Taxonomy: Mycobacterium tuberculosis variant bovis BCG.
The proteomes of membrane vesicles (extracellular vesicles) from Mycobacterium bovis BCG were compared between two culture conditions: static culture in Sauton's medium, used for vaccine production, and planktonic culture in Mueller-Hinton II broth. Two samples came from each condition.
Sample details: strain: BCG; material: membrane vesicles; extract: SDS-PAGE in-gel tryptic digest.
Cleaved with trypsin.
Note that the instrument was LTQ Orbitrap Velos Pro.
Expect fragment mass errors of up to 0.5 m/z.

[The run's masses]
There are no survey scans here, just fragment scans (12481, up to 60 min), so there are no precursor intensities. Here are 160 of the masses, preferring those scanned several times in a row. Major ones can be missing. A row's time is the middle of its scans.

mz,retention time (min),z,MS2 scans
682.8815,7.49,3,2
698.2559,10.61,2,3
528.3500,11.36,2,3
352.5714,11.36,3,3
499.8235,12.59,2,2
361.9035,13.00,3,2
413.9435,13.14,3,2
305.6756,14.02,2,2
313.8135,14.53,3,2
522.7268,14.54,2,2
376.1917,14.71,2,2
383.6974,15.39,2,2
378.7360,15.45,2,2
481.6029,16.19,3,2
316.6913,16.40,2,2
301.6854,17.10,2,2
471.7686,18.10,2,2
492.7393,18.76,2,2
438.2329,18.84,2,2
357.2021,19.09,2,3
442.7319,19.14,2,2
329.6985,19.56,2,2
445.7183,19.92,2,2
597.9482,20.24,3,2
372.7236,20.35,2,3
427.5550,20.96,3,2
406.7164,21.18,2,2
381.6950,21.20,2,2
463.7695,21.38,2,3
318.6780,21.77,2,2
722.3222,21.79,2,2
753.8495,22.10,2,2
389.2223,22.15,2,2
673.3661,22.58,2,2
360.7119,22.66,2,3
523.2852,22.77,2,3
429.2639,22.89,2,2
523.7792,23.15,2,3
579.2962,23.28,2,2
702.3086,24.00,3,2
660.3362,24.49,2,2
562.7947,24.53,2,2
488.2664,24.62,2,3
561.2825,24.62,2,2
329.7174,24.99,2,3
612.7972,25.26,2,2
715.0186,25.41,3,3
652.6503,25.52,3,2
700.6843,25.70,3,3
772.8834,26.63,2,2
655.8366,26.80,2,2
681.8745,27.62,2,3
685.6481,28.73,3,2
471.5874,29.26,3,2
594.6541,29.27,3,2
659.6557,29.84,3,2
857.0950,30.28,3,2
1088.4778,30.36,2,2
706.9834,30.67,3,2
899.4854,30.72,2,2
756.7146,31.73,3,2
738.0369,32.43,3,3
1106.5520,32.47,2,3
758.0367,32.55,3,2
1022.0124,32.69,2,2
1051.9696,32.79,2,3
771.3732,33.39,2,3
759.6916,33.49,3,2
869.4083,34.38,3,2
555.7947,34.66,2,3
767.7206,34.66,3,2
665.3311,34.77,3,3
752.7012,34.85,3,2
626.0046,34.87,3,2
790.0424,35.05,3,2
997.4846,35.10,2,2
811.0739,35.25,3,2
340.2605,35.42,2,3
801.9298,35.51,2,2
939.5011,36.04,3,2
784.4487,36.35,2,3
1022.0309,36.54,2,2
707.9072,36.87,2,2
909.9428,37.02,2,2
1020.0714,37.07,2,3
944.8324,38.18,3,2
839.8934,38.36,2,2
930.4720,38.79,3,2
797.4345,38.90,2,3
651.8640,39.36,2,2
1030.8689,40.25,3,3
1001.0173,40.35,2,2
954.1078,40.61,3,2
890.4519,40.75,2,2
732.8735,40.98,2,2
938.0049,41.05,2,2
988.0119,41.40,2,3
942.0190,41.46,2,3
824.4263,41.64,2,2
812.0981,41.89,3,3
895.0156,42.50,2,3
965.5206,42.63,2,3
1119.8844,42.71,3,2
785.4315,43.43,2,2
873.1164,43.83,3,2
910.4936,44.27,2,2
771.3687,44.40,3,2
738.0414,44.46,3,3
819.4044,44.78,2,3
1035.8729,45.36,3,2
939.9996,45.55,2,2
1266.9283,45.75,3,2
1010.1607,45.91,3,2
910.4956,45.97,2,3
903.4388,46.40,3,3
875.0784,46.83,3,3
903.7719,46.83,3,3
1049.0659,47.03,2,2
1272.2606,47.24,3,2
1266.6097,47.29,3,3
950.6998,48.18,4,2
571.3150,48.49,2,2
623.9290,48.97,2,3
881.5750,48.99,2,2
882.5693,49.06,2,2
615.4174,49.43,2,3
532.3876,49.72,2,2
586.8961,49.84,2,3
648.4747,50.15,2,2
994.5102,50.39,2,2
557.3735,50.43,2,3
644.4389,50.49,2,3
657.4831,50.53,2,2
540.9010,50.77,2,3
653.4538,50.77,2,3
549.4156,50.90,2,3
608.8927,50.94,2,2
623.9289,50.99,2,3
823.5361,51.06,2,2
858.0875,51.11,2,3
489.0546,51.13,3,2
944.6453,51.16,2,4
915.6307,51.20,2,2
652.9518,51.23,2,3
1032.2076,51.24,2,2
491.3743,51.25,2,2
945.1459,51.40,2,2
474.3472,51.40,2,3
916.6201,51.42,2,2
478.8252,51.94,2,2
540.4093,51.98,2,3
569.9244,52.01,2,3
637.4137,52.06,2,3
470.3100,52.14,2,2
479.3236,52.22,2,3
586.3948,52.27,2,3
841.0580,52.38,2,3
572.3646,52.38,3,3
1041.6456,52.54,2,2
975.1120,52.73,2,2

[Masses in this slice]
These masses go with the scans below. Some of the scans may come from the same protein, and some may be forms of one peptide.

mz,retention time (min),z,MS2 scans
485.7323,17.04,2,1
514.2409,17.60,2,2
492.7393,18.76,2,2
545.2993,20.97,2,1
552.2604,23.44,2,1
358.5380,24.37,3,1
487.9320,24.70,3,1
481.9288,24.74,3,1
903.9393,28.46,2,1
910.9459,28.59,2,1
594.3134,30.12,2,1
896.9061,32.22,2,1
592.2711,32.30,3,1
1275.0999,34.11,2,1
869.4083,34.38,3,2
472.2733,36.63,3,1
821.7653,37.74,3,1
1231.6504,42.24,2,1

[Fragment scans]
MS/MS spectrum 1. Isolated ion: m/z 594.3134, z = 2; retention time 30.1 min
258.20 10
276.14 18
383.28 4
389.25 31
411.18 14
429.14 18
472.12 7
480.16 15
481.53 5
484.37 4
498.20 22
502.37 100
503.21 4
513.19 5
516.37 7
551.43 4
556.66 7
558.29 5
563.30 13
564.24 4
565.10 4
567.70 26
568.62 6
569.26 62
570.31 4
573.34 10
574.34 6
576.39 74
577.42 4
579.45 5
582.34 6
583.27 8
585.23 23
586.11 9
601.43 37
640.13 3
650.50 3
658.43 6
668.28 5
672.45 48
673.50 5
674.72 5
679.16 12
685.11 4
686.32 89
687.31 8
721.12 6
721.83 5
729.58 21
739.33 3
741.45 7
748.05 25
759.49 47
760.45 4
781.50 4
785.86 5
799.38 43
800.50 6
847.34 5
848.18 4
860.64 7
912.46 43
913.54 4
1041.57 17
Ions assigned: 276.14 [y2 +EK], 389.25 [y3 +L], 502.37 [y4 +L], 601.43 [y5 +V], 672.45 [y6 +A], 759.49 [y7 +S], 860.64 [y8 +T], 429.14 [b4], 686.32 [b7 +SAV], 799.38 [b8 +L], 912.46 [b9 +L], 1041.57 [b10 +E], 258.20 [y2-H2O], 484.37 [y4-H2O], 741.45 [y7-H2O], 411.18 [b4-H2O], 498.20 [b5-H2O], 569.26 [b6-H2O], 668.28 [b7-H2O], 585.23 [precursor-H2O(2+)], 503.21 [y4 isotope], 673.50 [y6 isotope], 687.31 [b7 isotope], 760.45 [y7 isotope], 800.50 [b8 isotope], 913.54 [b9 isotope]
Best match: (pyro)-QDTTSAVLLEK
Probability: 0.99

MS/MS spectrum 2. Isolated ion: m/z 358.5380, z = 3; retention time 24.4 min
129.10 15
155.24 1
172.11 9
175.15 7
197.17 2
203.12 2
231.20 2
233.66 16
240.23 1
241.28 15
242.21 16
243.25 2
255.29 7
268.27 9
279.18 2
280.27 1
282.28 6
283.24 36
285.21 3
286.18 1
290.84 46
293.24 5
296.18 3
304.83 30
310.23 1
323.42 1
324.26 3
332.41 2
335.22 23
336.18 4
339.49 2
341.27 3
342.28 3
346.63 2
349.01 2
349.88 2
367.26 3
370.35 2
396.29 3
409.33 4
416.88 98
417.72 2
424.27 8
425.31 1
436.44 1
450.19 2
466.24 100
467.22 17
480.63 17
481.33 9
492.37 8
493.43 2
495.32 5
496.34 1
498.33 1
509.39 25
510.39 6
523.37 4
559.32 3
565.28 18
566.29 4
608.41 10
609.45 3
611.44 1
Ions assigned: 175.15 [y1 +R], 335.22 [y2 +C(cam)], 466.24 [y3 +M], 233.66 [y3(2+)], 565.28 [y4 +V], 283.24 [y4(2+)], 416.88 [y7(2+) +PGI], 480.63 [y8(2+) +K], 242.21 [b2 +LK], 396.29 [b4 +PG], 509.39 [b5 +I], 255.29 [b5(2+)], 608.41 [b6 +V], 304.83 [b6(2+)], 492.37 [b5-NH3], 467.22 [y3 isotope], 493.43 [b5-NH3 isotope], 510.39 [b5 isotope], 566.29 [y4 isotope], 609.45 [b6 isotope]
Best match: LKPGIVMC(cam)R
Probability: 0.99

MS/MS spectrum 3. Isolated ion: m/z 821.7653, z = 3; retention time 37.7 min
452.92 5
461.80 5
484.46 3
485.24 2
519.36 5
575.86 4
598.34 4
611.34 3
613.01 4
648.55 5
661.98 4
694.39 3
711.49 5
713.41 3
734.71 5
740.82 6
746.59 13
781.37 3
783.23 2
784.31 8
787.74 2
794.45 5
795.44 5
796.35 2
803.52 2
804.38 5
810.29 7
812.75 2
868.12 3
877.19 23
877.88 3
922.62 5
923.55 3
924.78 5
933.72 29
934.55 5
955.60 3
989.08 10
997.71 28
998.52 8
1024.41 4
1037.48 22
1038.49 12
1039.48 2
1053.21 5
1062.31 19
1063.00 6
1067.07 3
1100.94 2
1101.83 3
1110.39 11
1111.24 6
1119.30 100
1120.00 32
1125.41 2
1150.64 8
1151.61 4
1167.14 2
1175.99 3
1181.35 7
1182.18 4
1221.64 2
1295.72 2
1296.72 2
Ions assigned: 922.62 [y7], 1037.48 [y8 +N(deam)], 1150.64 [y9 +I], 1221.64 [y10 +A], 611.34 [y10(2+)], 661.98 [y11(2+) +T], 877.19 [y15(2+)], 933.72 [y16(2+) +L], 997.71 [y17(2+) +Q], 1062.31 [y18(2+) +E], 1119.30 [y19(2+) +N], 746.59 [y19(3+)], 598.34 [b5], 711.49 [b6 +L], 1110.39 [y19-H2O(2+) or y19-NH3(2+)], 923.55 [y7 isotope], 1038.49 [y8 isotope], 1151.61 [y9 isotope]
Best match: LLNEQLTSELTAIN(deam)QYFLHSK
Probability: 0.75
Could also be: LLNEQLTSELTAINQ(deam)YFLHSK (0.15)

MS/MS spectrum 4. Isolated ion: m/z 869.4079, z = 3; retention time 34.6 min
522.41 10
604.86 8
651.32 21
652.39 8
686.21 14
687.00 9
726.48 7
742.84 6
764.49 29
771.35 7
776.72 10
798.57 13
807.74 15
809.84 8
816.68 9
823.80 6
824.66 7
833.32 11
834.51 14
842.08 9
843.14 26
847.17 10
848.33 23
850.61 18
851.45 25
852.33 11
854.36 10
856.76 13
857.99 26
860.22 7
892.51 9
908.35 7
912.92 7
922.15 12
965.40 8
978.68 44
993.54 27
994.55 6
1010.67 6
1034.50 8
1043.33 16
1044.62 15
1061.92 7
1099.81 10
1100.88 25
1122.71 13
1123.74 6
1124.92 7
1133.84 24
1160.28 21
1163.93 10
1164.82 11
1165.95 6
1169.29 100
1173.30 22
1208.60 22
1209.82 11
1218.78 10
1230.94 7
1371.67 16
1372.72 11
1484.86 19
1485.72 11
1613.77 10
Ions assigned: 522.41 [y4], 651.32 [y5 +E], 764.49 [y6 +L], 892.51 [y7 +Q], 993.54 [y8 +T], 1122.71 [y9 +E], 1133.84 [y18(2+)], 1169.29 [y19(2+) +A], 1218.78 [y20(2+) +V], 1208.60 [b10], 604.86 [b10(2+)], 1371.67 [b11 +Y], 686.21 [b11(2+)], 1484.86 [b12 +L], 742.84 [b12(2+)], 1613.77 [b13 +E], 807.74 [b13(2+)], 857.99 [b14(2+) +T], 922.15 [b15(2+) +Q], 978.68 [b16(2+) +L], 1043.33 [b17(2+) +E], 1099.81 [b18(2+) +L], 1173.30 [b19(2+) +M(ox)], 1230.94 [b20(2+) +D], 798.57 [b13-H2O(2+)], 912.92 [b15-H2O(2+)], 652.39 [y5 isotope], 994.55 [y8 isotope], 1123.74 [y9 isotope], 1372.72 [b11 isotope], 1485.72 [b12 isotope]
Best match: (cam)-IVADEEEHIDYLETQLELM(ox)DK
Probability: 0.65
Could also be: something unlisted (0.35)

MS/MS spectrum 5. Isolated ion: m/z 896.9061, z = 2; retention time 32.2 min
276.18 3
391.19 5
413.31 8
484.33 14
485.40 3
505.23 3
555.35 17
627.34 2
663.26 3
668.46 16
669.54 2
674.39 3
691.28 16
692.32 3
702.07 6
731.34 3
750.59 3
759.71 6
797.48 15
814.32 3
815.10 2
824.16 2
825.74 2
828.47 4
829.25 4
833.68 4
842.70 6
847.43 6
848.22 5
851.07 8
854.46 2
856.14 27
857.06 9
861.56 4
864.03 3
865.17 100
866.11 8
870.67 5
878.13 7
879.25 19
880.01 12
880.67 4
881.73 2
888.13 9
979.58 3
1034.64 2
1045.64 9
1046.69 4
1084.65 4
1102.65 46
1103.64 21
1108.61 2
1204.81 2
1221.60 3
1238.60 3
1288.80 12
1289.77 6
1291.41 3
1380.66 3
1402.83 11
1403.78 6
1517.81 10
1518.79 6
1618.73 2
Ions assigned: 413.31 [y3 +HTR], 484.33 [y4 +A], 555.35 [y5 +A], 668.46 [y6 +L], 797.48 [y7 +E], 1045.64 [y9 +FT], 1102.65 [y10 +G], 1288.80 [y11 +W], 1402.83 [y12 +N], 702.07 [y12(2+)], 1517.81 [y13 +D], 391.19 [b3 +M(ox)QD], 505.23 [b4 +N], 691.28 [b5 +W], 1238.60 [b10], 1380.66 [b12 +AA], 1618.73 [b14 +HT], 880.67 [y8-H2O], 1084.65 [y10-H2O], 674.39 [b5-NH3], 731.34 [b6-NH3], 979.58 [b8-NH3], 1108.61 [b9-NH3], 1221.60 [b10-NH3], 663.26 [a5], 888.13 [precursor-H2O(2+)], 485.40 [y4 isotope], 669.54 [y6 isotope], 692.32 [b5 isotope], 881.73 [y8-H2O isotope], 1046.69 [y9 isotope], 1103.64 [y10 isotope], 1289.77 [y11 isotope], 1403.78 [y12 isotope], 1518.79 [y13 isotope]
Best match: M(ox)QDNWGFTELAAHTR
Probability: 0.99

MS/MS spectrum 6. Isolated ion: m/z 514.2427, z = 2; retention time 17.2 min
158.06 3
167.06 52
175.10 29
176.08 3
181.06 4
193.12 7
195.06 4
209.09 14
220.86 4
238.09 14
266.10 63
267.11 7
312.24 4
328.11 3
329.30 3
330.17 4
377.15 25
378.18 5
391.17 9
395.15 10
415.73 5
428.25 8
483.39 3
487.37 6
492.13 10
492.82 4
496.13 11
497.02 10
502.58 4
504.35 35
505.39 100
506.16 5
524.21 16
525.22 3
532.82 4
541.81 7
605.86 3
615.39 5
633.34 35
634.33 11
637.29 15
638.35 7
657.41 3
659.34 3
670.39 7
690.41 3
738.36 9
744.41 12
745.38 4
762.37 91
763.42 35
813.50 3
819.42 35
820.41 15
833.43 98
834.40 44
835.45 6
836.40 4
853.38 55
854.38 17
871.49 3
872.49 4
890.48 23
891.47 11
Ions assigned: 175.10 [y1 +R], 391.17 [y3 +TD], 504.35 [y4 +I], 633.34 [y5 +E], 762.37 [y6 +E], 833.43 [y7 +A], 266.10 [b2 +H(cam)A], 395.15 [b3 +E], 524.21 [b4 +E], 637.29 [b5 +I], 738.36 [b6 +T], 853.38 [b7 +D], 158.06 [y1-NH3], 615.39 [y5-H2O], 744.41 [y6-H2O], 377.15 [b3-H2O], 167.06 [a1], 238.09 [a2], 505.39 [precursor-H2O(2+)], 525.22 [b4 isotope], 634.33 [y5 isotope], 638.35 [b5 isotope], 763.42 [y6 isotope], 834.40 [y7 isotope], 854.38 [b7 isotope]
Best match: H(cam)AEEITDR
Probability: 0.60
Could also be: (cam)-HAEEITDR (0.30)

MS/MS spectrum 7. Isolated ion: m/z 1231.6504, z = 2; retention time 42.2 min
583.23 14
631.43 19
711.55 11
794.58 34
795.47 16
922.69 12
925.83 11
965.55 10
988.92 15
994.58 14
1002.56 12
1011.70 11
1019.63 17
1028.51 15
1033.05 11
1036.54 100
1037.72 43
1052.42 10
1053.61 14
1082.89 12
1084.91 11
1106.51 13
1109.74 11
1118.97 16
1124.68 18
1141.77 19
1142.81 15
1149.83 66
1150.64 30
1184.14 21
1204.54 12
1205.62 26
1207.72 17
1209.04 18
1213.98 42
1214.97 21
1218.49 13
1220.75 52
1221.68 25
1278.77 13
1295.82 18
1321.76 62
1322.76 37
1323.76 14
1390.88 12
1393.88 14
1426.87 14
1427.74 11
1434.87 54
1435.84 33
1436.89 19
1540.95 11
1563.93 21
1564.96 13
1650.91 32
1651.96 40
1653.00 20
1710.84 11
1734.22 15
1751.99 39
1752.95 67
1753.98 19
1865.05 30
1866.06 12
Ions assigned: 631.43 [y5], 794.58 [y6 +Y], 922.69 [y7 +Q], 1036.54 [y8 +N], 1149.83 [y9 +I], 1220.75 [y10 +A], 1321.76 [y11 +T], 1434.87 [y12 +L], 1563.93 [y13 +E], 1650.91 [y14 +S], 1751.99 [y15 +T], 1865.05 [y16 +L], 711.55 [b6], 1028.51 [b9 +TSE], 1141.77 [b10 +L], 1426.87 [b13 +TAI], 1540.95 [b14 +N], 1019.63 [y8-NH3], 1011.70 [b9-NH3], 1124.68 [b10-NH3], 1295.82 [b12-H2O], 1651.96 [b15-NH3], 1037.72 [y8 isotope], 1142.81 [b10 isotope], 1150.64 [y9 isotope], 1221.68 [y10 isotope], 1322.76 [y11 isotope], 1427.74 [b13 isotope], 1435.84 [y12 isotope], 1564.96 [y13 isotope], 1653.00 [b15-NH3 isotope], 1866.06 [y16 isotope]
Best match: LLNEQLTSELTAINQYFLHSK
Probability: 0.99

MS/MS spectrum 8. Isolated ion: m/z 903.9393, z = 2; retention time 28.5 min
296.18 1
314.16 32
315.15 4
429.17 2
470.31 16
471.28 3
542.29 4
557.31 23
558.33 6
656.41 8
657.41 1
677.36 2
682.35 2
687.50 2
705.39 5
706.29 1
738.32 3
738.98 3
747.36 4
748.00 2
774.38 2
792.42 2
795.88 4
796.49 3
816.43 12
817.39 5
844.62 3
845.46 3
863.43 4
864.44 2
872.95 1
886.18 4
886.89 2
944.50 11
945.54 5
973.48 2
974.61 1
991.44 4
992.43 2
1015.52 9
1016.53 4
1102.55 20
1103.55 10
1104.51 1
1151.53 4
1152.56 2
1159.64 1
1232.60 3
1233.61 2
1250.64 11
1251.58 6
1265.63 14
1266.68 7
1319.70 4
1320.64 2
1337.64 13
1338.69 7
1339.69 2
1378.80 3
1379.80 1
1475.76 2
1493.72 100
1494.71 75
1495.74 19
Ions assigned: 314.16 [y3 +PPT], 470.31 [y4 +R], 557.31 [y5 +S], 656.41 [y6 +V], 816.43 [y7 +C(cam)], 944.50 [y8 +Q], 1015.52 [y9 +A], 1102.55 [y10 +S], 1265.63 [y11 +Y], 1378.80 [y12 +L], 542.29 [b5], 705.39 [b6 +Y], 792.42 [b7 +S], 863.43 [b8 +A], 991.44 [b9 +Q], 1151.53 [b10 +C(cam)], 1250.64 [b11 +V], 1337.64 [b12 +S], 1493.72 [b13 +R], 747.36 [b13(2+)], 795.88 [b14(2+) +P], 774.38 [b7-H2O], 973.48 [b9-H2O], 1232.60 [b11-H2O], 1319.70 [b12-H2O], 1475.76 [b13-H2O], 677.36 [a6], 471.28 [y4 isotope], 558.33 [y5 isotope], 657.41 [y6 isotope], 706.29 [b6 isotope], 817.39 [y7 isotope], 864.44 [b8 isotope], 945.54 [y8 isotope], 992.43 [b9 isotope], 1016.53 [y9 isotope], 1103.55 [y10 isotope], 1152.56 [b10 isotope], 1251.58 [b11 isotope], 1266.68 [y11 isotope], 1338.69 [b12 isotope], 1379.80 [y12 isotope], 1494.71 [b13 isotope]
Best match: LGEELYSAQC(cam)VSRPPT
Probability: 0.99

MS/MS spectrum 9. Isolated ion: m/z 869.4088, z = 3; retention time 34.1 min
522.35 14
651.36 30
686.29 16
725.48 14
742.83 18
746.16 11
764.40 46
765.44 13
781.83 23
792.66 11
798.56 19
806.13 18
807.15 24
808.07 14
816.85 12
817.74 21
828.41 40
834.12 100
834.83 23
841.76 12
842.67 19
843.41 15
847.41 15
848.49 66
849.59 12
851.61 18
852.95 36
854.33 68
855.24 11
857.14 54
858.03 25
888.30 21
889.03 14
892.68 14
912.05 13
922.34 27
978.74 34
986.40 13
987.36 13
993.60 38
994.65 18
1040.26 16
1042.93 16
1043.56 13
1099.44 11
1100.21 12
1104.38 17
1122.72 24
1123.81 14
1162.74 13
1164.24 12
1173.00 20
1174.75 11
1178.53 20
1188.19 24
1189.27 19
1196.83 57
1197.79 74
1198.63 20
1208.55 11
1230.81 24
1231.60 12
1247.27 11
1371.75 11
Ions assigned: 522.35 [y4], 651.36 [y5 +E], 764.40 [y6 +L], 892.68 [y7 +Q], 993.60 [y8 +T], 1122.72 [y9 +E], 1040.26 [y16(2+)], 1197.79 [y19(2+) +ADE], 1247.27 [y20(2+) +V], 1208.55 [b10], 1371.75 [b11 +Y], 686.29 [b11(2+)], 742.83 [b12(2+) +L], 922.34 [b15(2+) +ETQ], 978.74 [b16(2+) +L], 1042.93 [b17(2+) +E], 1173.00 [b19(2+) +LM(ox)], 1230.81 [b20(2+) +D], 1164.24 [b19-H2O(2+)], 765.44 [y6 isotope], 994.65 [y8 isotope], 1123.81 [y9 isotope]
Best match: IVADEEEH(cam)IDYLETQLELM(ox)DK
Probability: 0.30
Could also be: IVADEE(cam)EHIDYLETQLELM(ox)DK (0.15); IVADEEE(cam)HIDYLETQLELM(ox)DK (0.15); IVADEEEHID(cam)YLETQLELM(ox)DK (0.05); something unlisted (0.35)

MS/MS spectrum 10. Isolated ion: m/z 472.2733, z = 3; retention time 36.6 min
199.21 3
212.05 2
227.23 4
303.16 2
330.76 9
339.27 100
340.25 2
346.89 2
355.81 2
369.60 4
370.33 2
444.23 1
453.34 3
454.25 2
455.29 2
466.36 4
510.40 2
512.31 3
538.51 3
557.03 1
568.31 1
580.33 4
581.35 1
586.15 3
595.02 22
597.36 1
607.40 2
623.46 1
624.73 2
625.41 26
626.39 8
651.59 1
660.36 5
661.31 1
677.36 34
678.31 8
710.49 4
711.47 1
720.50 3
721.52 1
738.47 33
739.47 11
Ions assigned: 580.33 [y4], 677.36 [y5 +P], 339.27 [y5(2+)], 538.51 [y9(2+)], 595.02 [y10(2+) +L], 227.23 [b2 +IL], 453.34 [b4 +LL], 625.41 [b6 +DG], 738.47 [b7 +L], 660.36 [y5-NH3], 720.50 [b7-H2O], 199.21 [a2], 581.35 [y4 isotope], 626.39 [b6 isotope], 661.31 [y5-NH3 isotope], 678.31 [y5 isotope], 721.52 [b7-H2O isotope], 739.47 [b7 isotope]
Best match: ILLLDGLPNYQR
Probability: 0.99

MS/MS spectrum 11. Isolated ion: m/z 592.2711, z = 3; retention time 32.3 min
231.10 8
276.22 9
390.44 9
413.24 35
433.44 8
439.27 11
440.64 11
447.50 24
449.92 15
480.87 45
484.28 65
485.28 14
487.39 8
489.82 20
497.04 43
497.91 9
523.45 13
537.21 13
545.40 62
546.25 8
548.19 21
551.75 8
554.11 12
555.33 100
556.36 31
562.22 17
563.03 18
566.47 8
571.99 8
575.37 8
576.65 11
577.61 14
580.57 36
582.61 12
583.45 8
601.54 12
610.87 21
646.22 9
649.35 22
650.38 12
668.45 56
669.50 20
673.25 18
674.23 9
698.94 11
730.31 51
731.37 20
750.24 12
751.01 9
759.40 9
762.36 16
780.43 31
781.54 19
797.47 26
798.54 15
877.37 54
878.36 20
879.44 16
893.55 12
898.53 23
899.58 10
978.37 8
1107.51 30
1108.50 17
Relative to scan 5, the neutral mass is about 18.01 Da lighter. Recurring here: scan 5's y3, y4, y5, y6 and y7. Moved by the same mass: that scan's b5 to 673.25.
Ions assigned: 276.22 [y2 +TR], 413.24 [y3 +H], 484.28 [y4 +A], 555.33 [y5 +A], 668.45 [y6 +L], 797.47 [y7 +E], 898.53 [y8 +T], 449.92 [y8(2+)], 523.45 [y9(2+) +F], 551.75 [y10(2+) +G], 673.25 [b5], 730.31 [b6 +G], 877.37 [b7 +F], 439.27 [b7(2+)], 978.37 [b8 +T], 489.82 [b8(2+)], 1107.51 [b9 +E], 610.87 [b10(2+) +L], 646.22 [b11(2+) +A], 480.87 [b8-H2O(2+)], 545.40 [b9-H2O(2+)], 750.24 [b13(2+) or y13(2+)], 485.28 [y4 isotope], 556.36 [y5 isotope], 669.50 [y6 isotope], 674.23 [b5 isotope], 731.37 [b6 isotope], 798.54 [y7 isotope], 878.36 [b7 isotope], 899.58 [y8 isotope], 1108.50 [b9 isotope]
Best match: M(ox)QD(-h2o)NWGFTELAAHTR
Probability: 0.80
Could also be: something unlisted (0.20)

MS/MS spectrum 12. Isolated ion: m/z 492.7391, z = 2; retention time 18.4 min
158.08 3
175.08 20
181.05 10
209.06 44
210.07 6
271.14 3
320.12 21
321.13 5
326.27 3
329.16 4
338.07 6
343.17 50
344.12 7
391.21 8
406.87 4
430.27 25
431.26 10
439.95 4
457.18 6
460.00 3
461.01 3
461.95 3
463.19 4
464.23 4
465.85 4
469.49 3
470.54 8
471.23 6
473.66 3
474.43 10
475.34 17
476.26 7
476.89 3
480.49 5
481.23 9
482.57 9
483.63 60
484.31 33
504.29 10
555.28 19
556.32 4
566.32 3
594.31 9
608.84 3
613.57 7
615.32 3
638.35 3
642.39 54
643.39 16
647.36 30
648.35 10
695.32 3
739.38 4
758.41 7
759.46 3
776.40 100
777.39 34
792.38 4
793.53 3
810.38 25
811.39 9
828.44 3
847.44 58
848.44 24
Ions assigned: 175.08 [y1 +R], 391.21 [y3 +TD], 504.29 [y4 +I], 647.36 [y5 +E(me)], 776.40 [y6 +E], 847.44 [y7 +A], 209.06 [b2 +HA], 338.07 [b3 +E], 481.23 [b4 +E(me)], 594.31 [b5 +I], 695.32 [b6 +T], 810.38 [b7 +D], 158.08 [y1-NH3], 758.41 [y6-H2O], 320.12 [b3-H2O], 463.19 [b4-H2O], 792.38 [b7-H2O], 181.05 [a2], 566.32 [a5], 483.63 [precursor-H2O(2+)], 648.35 [y5 isotope], 777.39 [y6 isotope], 793.53 [b7-H2O isotope], 811.39 [b7 isotope], 848.44 [y7 isotope]
Best match: HAEE(me)ITDR
Probability: 0.90

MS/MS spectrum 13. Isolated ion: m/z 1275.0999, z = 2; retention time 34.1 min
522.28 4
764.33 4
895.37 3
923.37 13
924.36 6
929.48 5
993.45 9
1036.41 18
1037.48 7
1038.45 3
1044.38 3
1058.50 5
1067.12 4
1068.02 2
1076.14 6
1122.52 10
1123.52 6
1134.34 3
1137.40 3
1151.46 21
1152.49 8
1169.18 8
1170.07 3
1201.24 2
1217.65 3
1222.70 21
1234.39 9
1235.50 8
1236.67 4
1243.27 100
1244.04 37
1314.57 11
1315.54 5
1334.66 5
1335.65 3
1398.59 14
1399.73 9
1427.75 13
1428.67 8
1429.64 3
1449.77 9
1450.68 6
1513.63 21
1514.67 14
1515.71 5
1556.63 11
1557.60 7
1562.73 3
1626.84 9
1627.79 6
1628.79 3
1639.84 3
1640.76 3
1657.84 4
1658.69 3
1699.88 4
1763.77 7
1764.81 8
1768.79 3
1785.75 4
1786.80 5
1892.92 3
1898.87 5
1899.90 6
Ions assigned: 522.28 [y4], 764.33 [y6 +LE], 993.45 [y8 +TQ], 1122.52 [y9 +E], 1398.59 [y11 +YL], 1513.63 [y12 +D], 1626.84 [y13 +I], 1763.77 [y14 +H], 1892.92 [y15 +E], 1076.14 [y17(2+) +EE], 1169.18 [y19(2+) +AD], 923.37 [b8], 1036.41 [b9 +I], 1151.46 [b10 +D], 1314.57 [b11 +Y], 1427.75 [b12 +L], 1556.63 [b13 +E], 1657.84 [b14 +T], 1785.75 [b15 +Q], 1898.87 [b16 +L], 1217.65 [y10-H2O], 1639.84 [b14-H2O], 1768.79 [b15-NH3], 895.37 [a8], 924.36 [b8 isotope], 1037.48 [b9 isotope], 1152.49 [b10 isotope], 1315.54 [b11 isotope], 1399.73 [y11 isotope], 1428.67 [b12 isotope], 1514.67 [y12 isotope], 1557.60 [b13 isotope], 1627.79 [y13 isotope], 1658.69 [b14 isotope], 1764.81 [y14 isotope], 1786.80 [b15 isotope], 1899.90 [b16 isotope]
Best match: IVADEEEHIDYLETQLELM(ox)DK
Probability: 0.99

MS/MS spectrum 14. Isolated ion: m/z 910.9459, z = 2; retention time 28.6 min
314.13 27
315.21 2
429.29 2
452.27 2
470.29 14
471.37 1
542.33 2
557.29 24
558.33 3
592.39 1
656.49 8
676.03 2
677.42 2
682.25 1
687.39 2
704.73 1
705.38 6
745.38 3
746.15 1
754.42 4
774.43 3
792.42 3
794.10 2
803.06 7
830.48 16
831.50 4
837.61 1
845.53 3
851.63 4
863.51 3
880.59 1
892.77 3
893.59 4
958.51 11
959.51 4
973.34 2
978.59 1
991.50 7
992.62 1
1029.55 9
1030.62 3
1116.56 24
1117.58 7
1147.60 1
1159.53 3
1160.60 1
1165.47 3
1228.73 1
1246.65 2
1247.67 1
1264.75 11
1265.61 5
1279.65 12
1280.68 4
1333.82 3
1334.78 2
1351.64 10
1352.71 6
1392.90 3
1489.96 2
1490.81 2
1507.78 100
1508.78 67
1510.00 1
Compared with scan 8, this peptide measures about 14.01 Da heavier. Recurring here: scan 8's b6, b7, b8, b9, y3, y4, y5 and y6. Moved by the same mass, divided by the ion's charge: that scan's b10 to 1165.47, b11 to 1264.75, b12 to 1351.64, b13 to 1507.78, b13(2+) to 754.42.
Ions assigned: 314.13 [y3 +PPT], 470.29 [y4 +R], 557.29 [y5 +S], 656.49 [y6 +V], 830.48 [y7 +C(pam)], 958.51 [y8 +Q], 1029.55 [y9 +A], 1116.56 [y10 +S], 1279.65 [y11 +Y], 429.29 [b4], 542.33 [b5 +L], 705.38 [b6 +Y], 792.42 [b7 +S], 863.51 [b8 +A], 991.50 [b9 +Q], 1165.47 [b10 +C(pam)], 1264.75 [b11 +V], 1351.64 [b12 +S], 1507.78 [b13 +R], 754.42 [b13(2+)], 803.06 [b14(2+) +P], 687.39 [b6-H2O], 774.43 [b7-H2O], 1246.65 [b11-H2O], 677.42 [a6], 471.37 [y4 isotope], 558.33 [y5 isotope], 831.50 [y7 isotope], 959.51 [y8 isotope], 992.62 [b9 isotope], 1030.62 [y9 isotope], 1117.58 [y10 isotope], 1265.61 [b11 isotope], 1280.68 [y11 isotope], 1352.71 [b12 isotope], 1508.78 [b13 isotope]
Best match: LGEELYSAQC(pam)VSRPPT
Probability: 0.90

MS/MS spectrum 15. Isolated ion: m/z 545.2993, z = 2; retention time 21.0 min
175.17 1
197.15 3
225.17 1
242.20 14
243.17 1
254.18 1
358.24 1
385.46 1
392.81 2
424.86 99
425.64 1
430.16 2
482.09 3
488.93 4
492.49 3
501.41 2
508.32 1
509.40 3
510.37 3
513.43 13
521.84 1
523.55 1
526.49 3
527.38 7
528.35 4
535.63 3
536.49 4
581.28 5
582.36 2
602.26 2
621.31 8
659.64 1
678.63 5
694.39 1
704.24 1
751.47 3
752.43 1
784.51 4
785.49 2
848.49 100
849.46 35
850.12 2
Relative to scan 2, this peptide measures about 15.99 Da heavier. Shared peaks include scan 2's b2, b5 and y1. Moved by the same mass, divided by the ion's charge: that scan's y3 to 482.09, y4 to 581.28, y7(2+) to 424.86, y8(2+) to 488.93.
Ions assigned: 175.17 [y1 +R], 482.09 [y3 +M(ox)C(cam)], 581.28 [y4 +V], 751.47 [y6 +GI], 848.49 [y7 +P], 424.86 [y7(2+)], 488.93 [y8(2+) +K], 242.20 [b2 +LK], 509.40 [b5 +PGI], 492.49 [b5-NH3], 536.49 [precursor-H2O(2+)], 582.36 [y4 isotope], 752.43 [y6 isotope], 849.46 [y7 isotope]
Best match: LKPGIVM(ox)C(cam)R
Probability: 0.99

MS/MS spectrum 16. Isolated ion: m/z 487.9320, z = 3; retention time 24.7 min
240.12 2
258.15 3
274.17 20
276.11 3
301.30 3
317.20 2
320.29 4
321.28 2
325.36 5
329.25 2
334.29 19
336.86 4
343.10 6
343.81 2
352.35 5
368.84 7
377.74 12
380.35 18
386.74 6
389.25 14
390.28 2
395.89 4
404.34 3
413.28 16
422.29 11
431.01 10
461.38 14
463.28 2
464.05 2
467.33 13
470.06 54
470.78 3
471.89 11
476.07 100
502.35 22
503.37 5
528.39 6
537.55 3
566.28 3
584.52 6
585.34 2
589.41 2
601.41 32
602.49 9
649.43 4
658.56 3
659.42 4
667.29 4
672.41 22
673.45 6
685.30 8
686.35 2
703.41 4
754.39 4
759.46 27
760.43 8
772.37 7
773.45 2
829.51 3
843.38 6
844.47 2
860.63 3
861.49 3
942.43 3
Against scan 1, the neutral mass is about 274.16 Da heavier. Shared peaks include that scan's y2, y3, y4, y5, y6, y7 and y8. Moved by the same mass: that scan's b4 to 703.41 (b6 here).
Ions assigned: 276.11 [y2 +EK], 389.25 [y3 +L], 502.35 [y4 +L], 601.41 [y5 +V], 672.41 [y6 +A], 336.86 [y6(2+)], 759.46 [y7 +S], 380.35 [y7(2+)], 860.63 [y8 +T], 431.01 [y8(2+)], 703.41 [b6], 352.35 [b6(2+)], 395.89 [b7(2+) +S], 861.49 [b8 +A], 240.12 [b2-H2O], 685.30 [b6-H2O], 772.37 [b7-H2O], 942.43 [b9-H2O], 471.89 [b9-H2O(2+)], 390.28 [y3 isotope], 503.37 [y4 isotope], 602.49 [y5 isotope], 673.45 [y6 isotope], 760.43 [y7 isotope], 773.45 [b7-H2O isotope]
Best match: EKQDTTSAVLLEK
Probability: 0.99

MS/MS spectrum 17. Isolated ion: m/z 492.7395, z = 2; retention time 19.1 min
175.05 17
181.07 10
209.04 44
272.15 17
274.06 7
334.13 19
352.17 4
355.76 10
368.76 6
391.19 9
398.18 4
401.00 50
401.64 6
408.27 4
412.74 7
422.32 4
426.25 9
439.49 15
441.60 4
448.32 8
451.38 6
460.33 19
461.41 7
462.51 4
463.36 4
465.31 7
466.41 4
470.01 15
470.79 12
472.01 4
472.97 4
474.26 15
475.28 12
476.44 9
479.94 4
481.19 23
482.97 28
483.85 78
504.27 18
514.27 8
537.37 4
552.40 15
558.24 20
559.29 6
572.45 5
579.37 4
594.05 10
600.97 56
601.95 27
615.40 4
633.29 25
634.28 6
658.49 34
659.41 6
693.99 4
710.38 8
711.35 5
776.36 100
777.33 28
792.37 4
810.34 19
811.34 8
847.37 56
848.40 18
Same precursor as scan 12. A modification may sit on another residue here, which would move the fragments between the two sites. The peaks in common include scan 12's b2, b4, b7, y1, y3, y4, y6 and y7.
Ions assigned: 175.05 [y1 +R], 391.19 [y3 +TD], 504.27 [y4 +I], 633.29 [y5 +E], 776.36 [y6 +E(me)], 847.37 [y7 +A], 209.04 [b2 +HA], 352.17 [b3 +E(me)], 481.19 [b4 +E], 810.34 [b7 +ITD], 272.15 [y2-H2O], 334.13 [b3-H2O], 792.37 [b7-H2O], 181.07 [a2], 483.85 [precursor-H2O(2+)], 634.28 [y5 isotope], 777.33 [y6 isotope], 811.34 [b7 isotope], 848.40 [y7 isotope]
Best match: HAE(me)EITDR
Probability: 0.90

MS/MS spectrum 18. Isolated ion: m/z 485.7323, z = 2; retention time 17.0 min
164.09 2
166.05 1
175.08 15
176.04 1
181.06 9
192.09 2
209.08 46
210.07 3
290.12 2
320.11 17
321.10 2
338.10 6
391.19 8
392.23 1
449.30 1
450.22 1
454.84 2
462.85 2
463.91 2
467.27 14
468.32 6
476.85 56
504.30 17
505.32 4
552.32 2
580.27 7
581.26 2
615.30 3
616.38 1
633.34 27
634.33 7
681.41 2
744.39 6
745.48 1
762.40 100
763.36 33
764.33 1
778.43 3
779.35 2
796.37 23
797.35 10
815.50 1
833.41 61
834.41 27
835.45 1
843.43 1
Compared with scan 12, this peptide measures about 14.01 Da lighter. The peaks in common include that scan's b2, b3, y1, y3 and y4. Moved by the same mass: scan 12's b4 to 467.27, b5 to 580.27, b6 to 681.41, b7 to 796.37, y5 to 633.34.
Ions assigned: 175.08 [y1 +R], 391.19 [y3 +TD], 504.30 [y4 +I], 633.34 [y5 +E], 762.40 [y6 +E], 833.41 [y7 +A], 209.08 [b2 +HA], 338.10 [b3 +E], 467.27 [b4 +E], 580.27 [b5 +I], 681.41 [b6 +T], 796.37 [b7 +D], 615.30 [y5-H2O], 744.39 [y6-H2O], 320.11 [b3-H2O], 778.43 [b7-H2O], 181.06 [a2], 476.85 [precursor-H2O(2+)], 392.23 [y3 isotope], 468.32 [b4 isotope], 505.32 [y4 isotope], 581.26 [b5 isotope], 634.33 [y5 isotope], 745.48 [y6-H2O isotope], 763.36 [y6 isotope], 779.35 [b7-H2O isotope], 797.35 [b7 isotope], 834.41 [y7 isotope]
Best match: HAEEITDR
Probability: 0.99

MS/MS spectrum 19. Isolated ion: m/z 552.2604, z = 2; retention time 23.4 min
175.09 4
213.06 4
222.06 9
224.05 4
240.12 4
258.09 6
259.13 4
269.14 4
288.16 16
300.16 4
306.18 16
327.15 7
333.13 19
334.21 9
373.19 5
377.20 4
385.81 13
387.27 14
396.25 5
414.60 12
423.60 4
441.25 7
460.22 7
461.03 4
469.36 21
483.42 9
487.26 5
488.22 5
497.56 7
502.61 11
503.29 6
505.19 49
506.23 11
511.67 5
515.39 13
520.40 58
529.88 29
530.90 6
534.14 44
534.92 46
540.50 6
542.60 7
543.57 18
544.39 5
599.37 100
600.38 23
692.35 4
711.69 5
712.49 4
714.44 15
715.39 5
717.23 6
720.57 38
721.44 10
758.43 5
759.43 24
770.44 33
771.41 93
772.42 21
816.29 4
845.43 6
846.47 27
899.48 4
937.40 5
Ions assigned: 175.09 [y1 +R], 288.16 [y2 +L], 387.27 [y3 +V], 599.37 [y5 +PD], 300.16 [y5(2+)], 714.44 [y6 +D], 771.41 [y7 +G], 899.48 [y8 +Q], 333.13 [b2 +(cam)-M(ox)Q], 505.19 [b4 +GD], 717.23 [b6 +PD], 816.29 [b7 +V], 373.19 [b3-NH3], 487.26 [b4-H2O], 488.22 [b4-NH3], 543.57 [precursor-H2O(2+)], 506.23 [b4 isotope], 600.38 [y5 isotope], 715.39 [y6 isotope], 772.42 [y7 isotope]
Best match: (cam)-M(ox)QGDPDVLR
Probability: 0.85
Could also be: something unlisted (0.15)

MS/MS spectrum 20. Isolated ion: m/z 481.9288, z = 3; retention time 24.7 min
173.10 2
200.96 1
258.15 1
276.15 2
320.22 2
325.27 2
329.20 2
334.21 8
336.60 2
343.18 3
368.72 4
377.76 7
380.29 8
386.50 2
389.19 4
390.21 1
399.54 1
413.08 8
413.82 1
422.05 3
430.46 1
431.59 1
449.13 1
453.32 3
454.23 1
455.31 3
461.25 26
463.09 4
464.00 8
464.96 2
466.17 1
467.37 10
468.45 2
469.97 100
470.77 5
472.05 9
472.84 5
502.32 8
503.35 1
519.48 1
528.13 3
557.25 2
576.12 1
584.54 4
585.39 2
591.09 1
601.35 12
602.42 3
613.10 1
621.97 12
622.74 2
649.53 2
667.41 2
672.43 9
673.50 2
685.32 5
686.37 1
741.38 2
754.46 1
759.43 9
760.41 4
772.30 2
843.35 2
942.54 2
Ions assigned: 389.19 [y3 +LEK], 502.32 [y4 +L], 601.35 [y5 +V], 672.43 [y6 +A], 759.43 [y7 +S], 380.29 [y7(2+)], 685.32 [b6], 343.18 [b6(2+)], 843.35 [b8 +SA], 472.05 [b9(2+) +V], 649.53 [b12(2+) +LLE], 334.21 [b6-H2O(2+)], 377.76 [b7-H2O(2+)], 390.21 [y3 isotope], 503.35 [y4 isotope], 602.42 [y5 isotope], 673.50 [y6 isotope], 686.37 [b6 isotope], 760.41 [y7 isotope]
Best match: E(-h2o)KQDTTSAVLLEK
Probability: 0.40
Could also be: EKQD(-h2o)TTSAVLLEK (0.30); EKQDTT(-h2o)SAVLLEK (0.10); EKQDT(-h2o)TSAVLLEK (0.05)

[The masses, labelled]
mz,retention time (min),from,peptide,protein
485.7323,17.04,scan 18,HAEEITDR,bfr
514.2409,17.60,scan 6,H(cam)AEEITDR (site uncertain),bfr
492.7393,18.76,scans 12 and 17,HAE(me)EITDR,bfr
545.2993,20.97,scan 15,LKPGIVM(ox)C(cam)R,bfr
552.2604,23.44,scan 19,(cam)-M(ox)QGDPDVLR,bfr
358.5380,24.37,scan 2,LKPGIVMC(cam)R,bfr
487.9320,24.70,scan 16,EKQDTTSAVLLEK,bfr
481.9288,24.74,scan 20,E(-h2o)KQDTTSAVLLEK (site uncertain),bfr
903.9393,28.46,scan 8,LGEELYSAQC(cam)VSRPPT,bfr
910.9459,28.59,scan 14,LGEELYSAQC(pam)VSRPPT,bfr
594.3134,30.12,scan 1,(pyro)-QDTTSAVLLEK,bfr
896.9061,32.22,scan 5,M(ox)QDNWGFTELAAHTR,bfr
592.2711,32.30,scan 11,M(ox)QD(-h2o)NWGFTELAAHTR (uncertain),"bfr, if the peptide is right"
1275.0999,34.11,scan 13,IVADEEEHIDYLETQLELM(ox)DK,bfr
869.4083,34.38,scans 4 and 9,(cam)-IVADEEEHIDYLETQLELM(ox)DK (uncertain),"bfr, if the peptide is right"
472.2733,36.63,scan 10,ILLLDGLPNYQR,bfr
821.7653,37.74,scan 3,LLNEQLTSELTAIN(deam)QYFLHSK (site uncertain),bfr
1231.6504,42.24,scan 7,LLNEQLTSELTAINQYFLHSK,bfr

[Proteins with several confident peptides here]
- Scans 1, 2, 3, 5, 6, 7, 8, 10, 12, 13, 14, 15, 16, 17, 18, 19 and 20: 10 peptides of Bacterioferritin BfrA (bfr, P9WPQ9). These scans cover residues 1-45, 54-73 and 101-159 of its 159 residues. Scans 4, 9 and 11 may belong here too.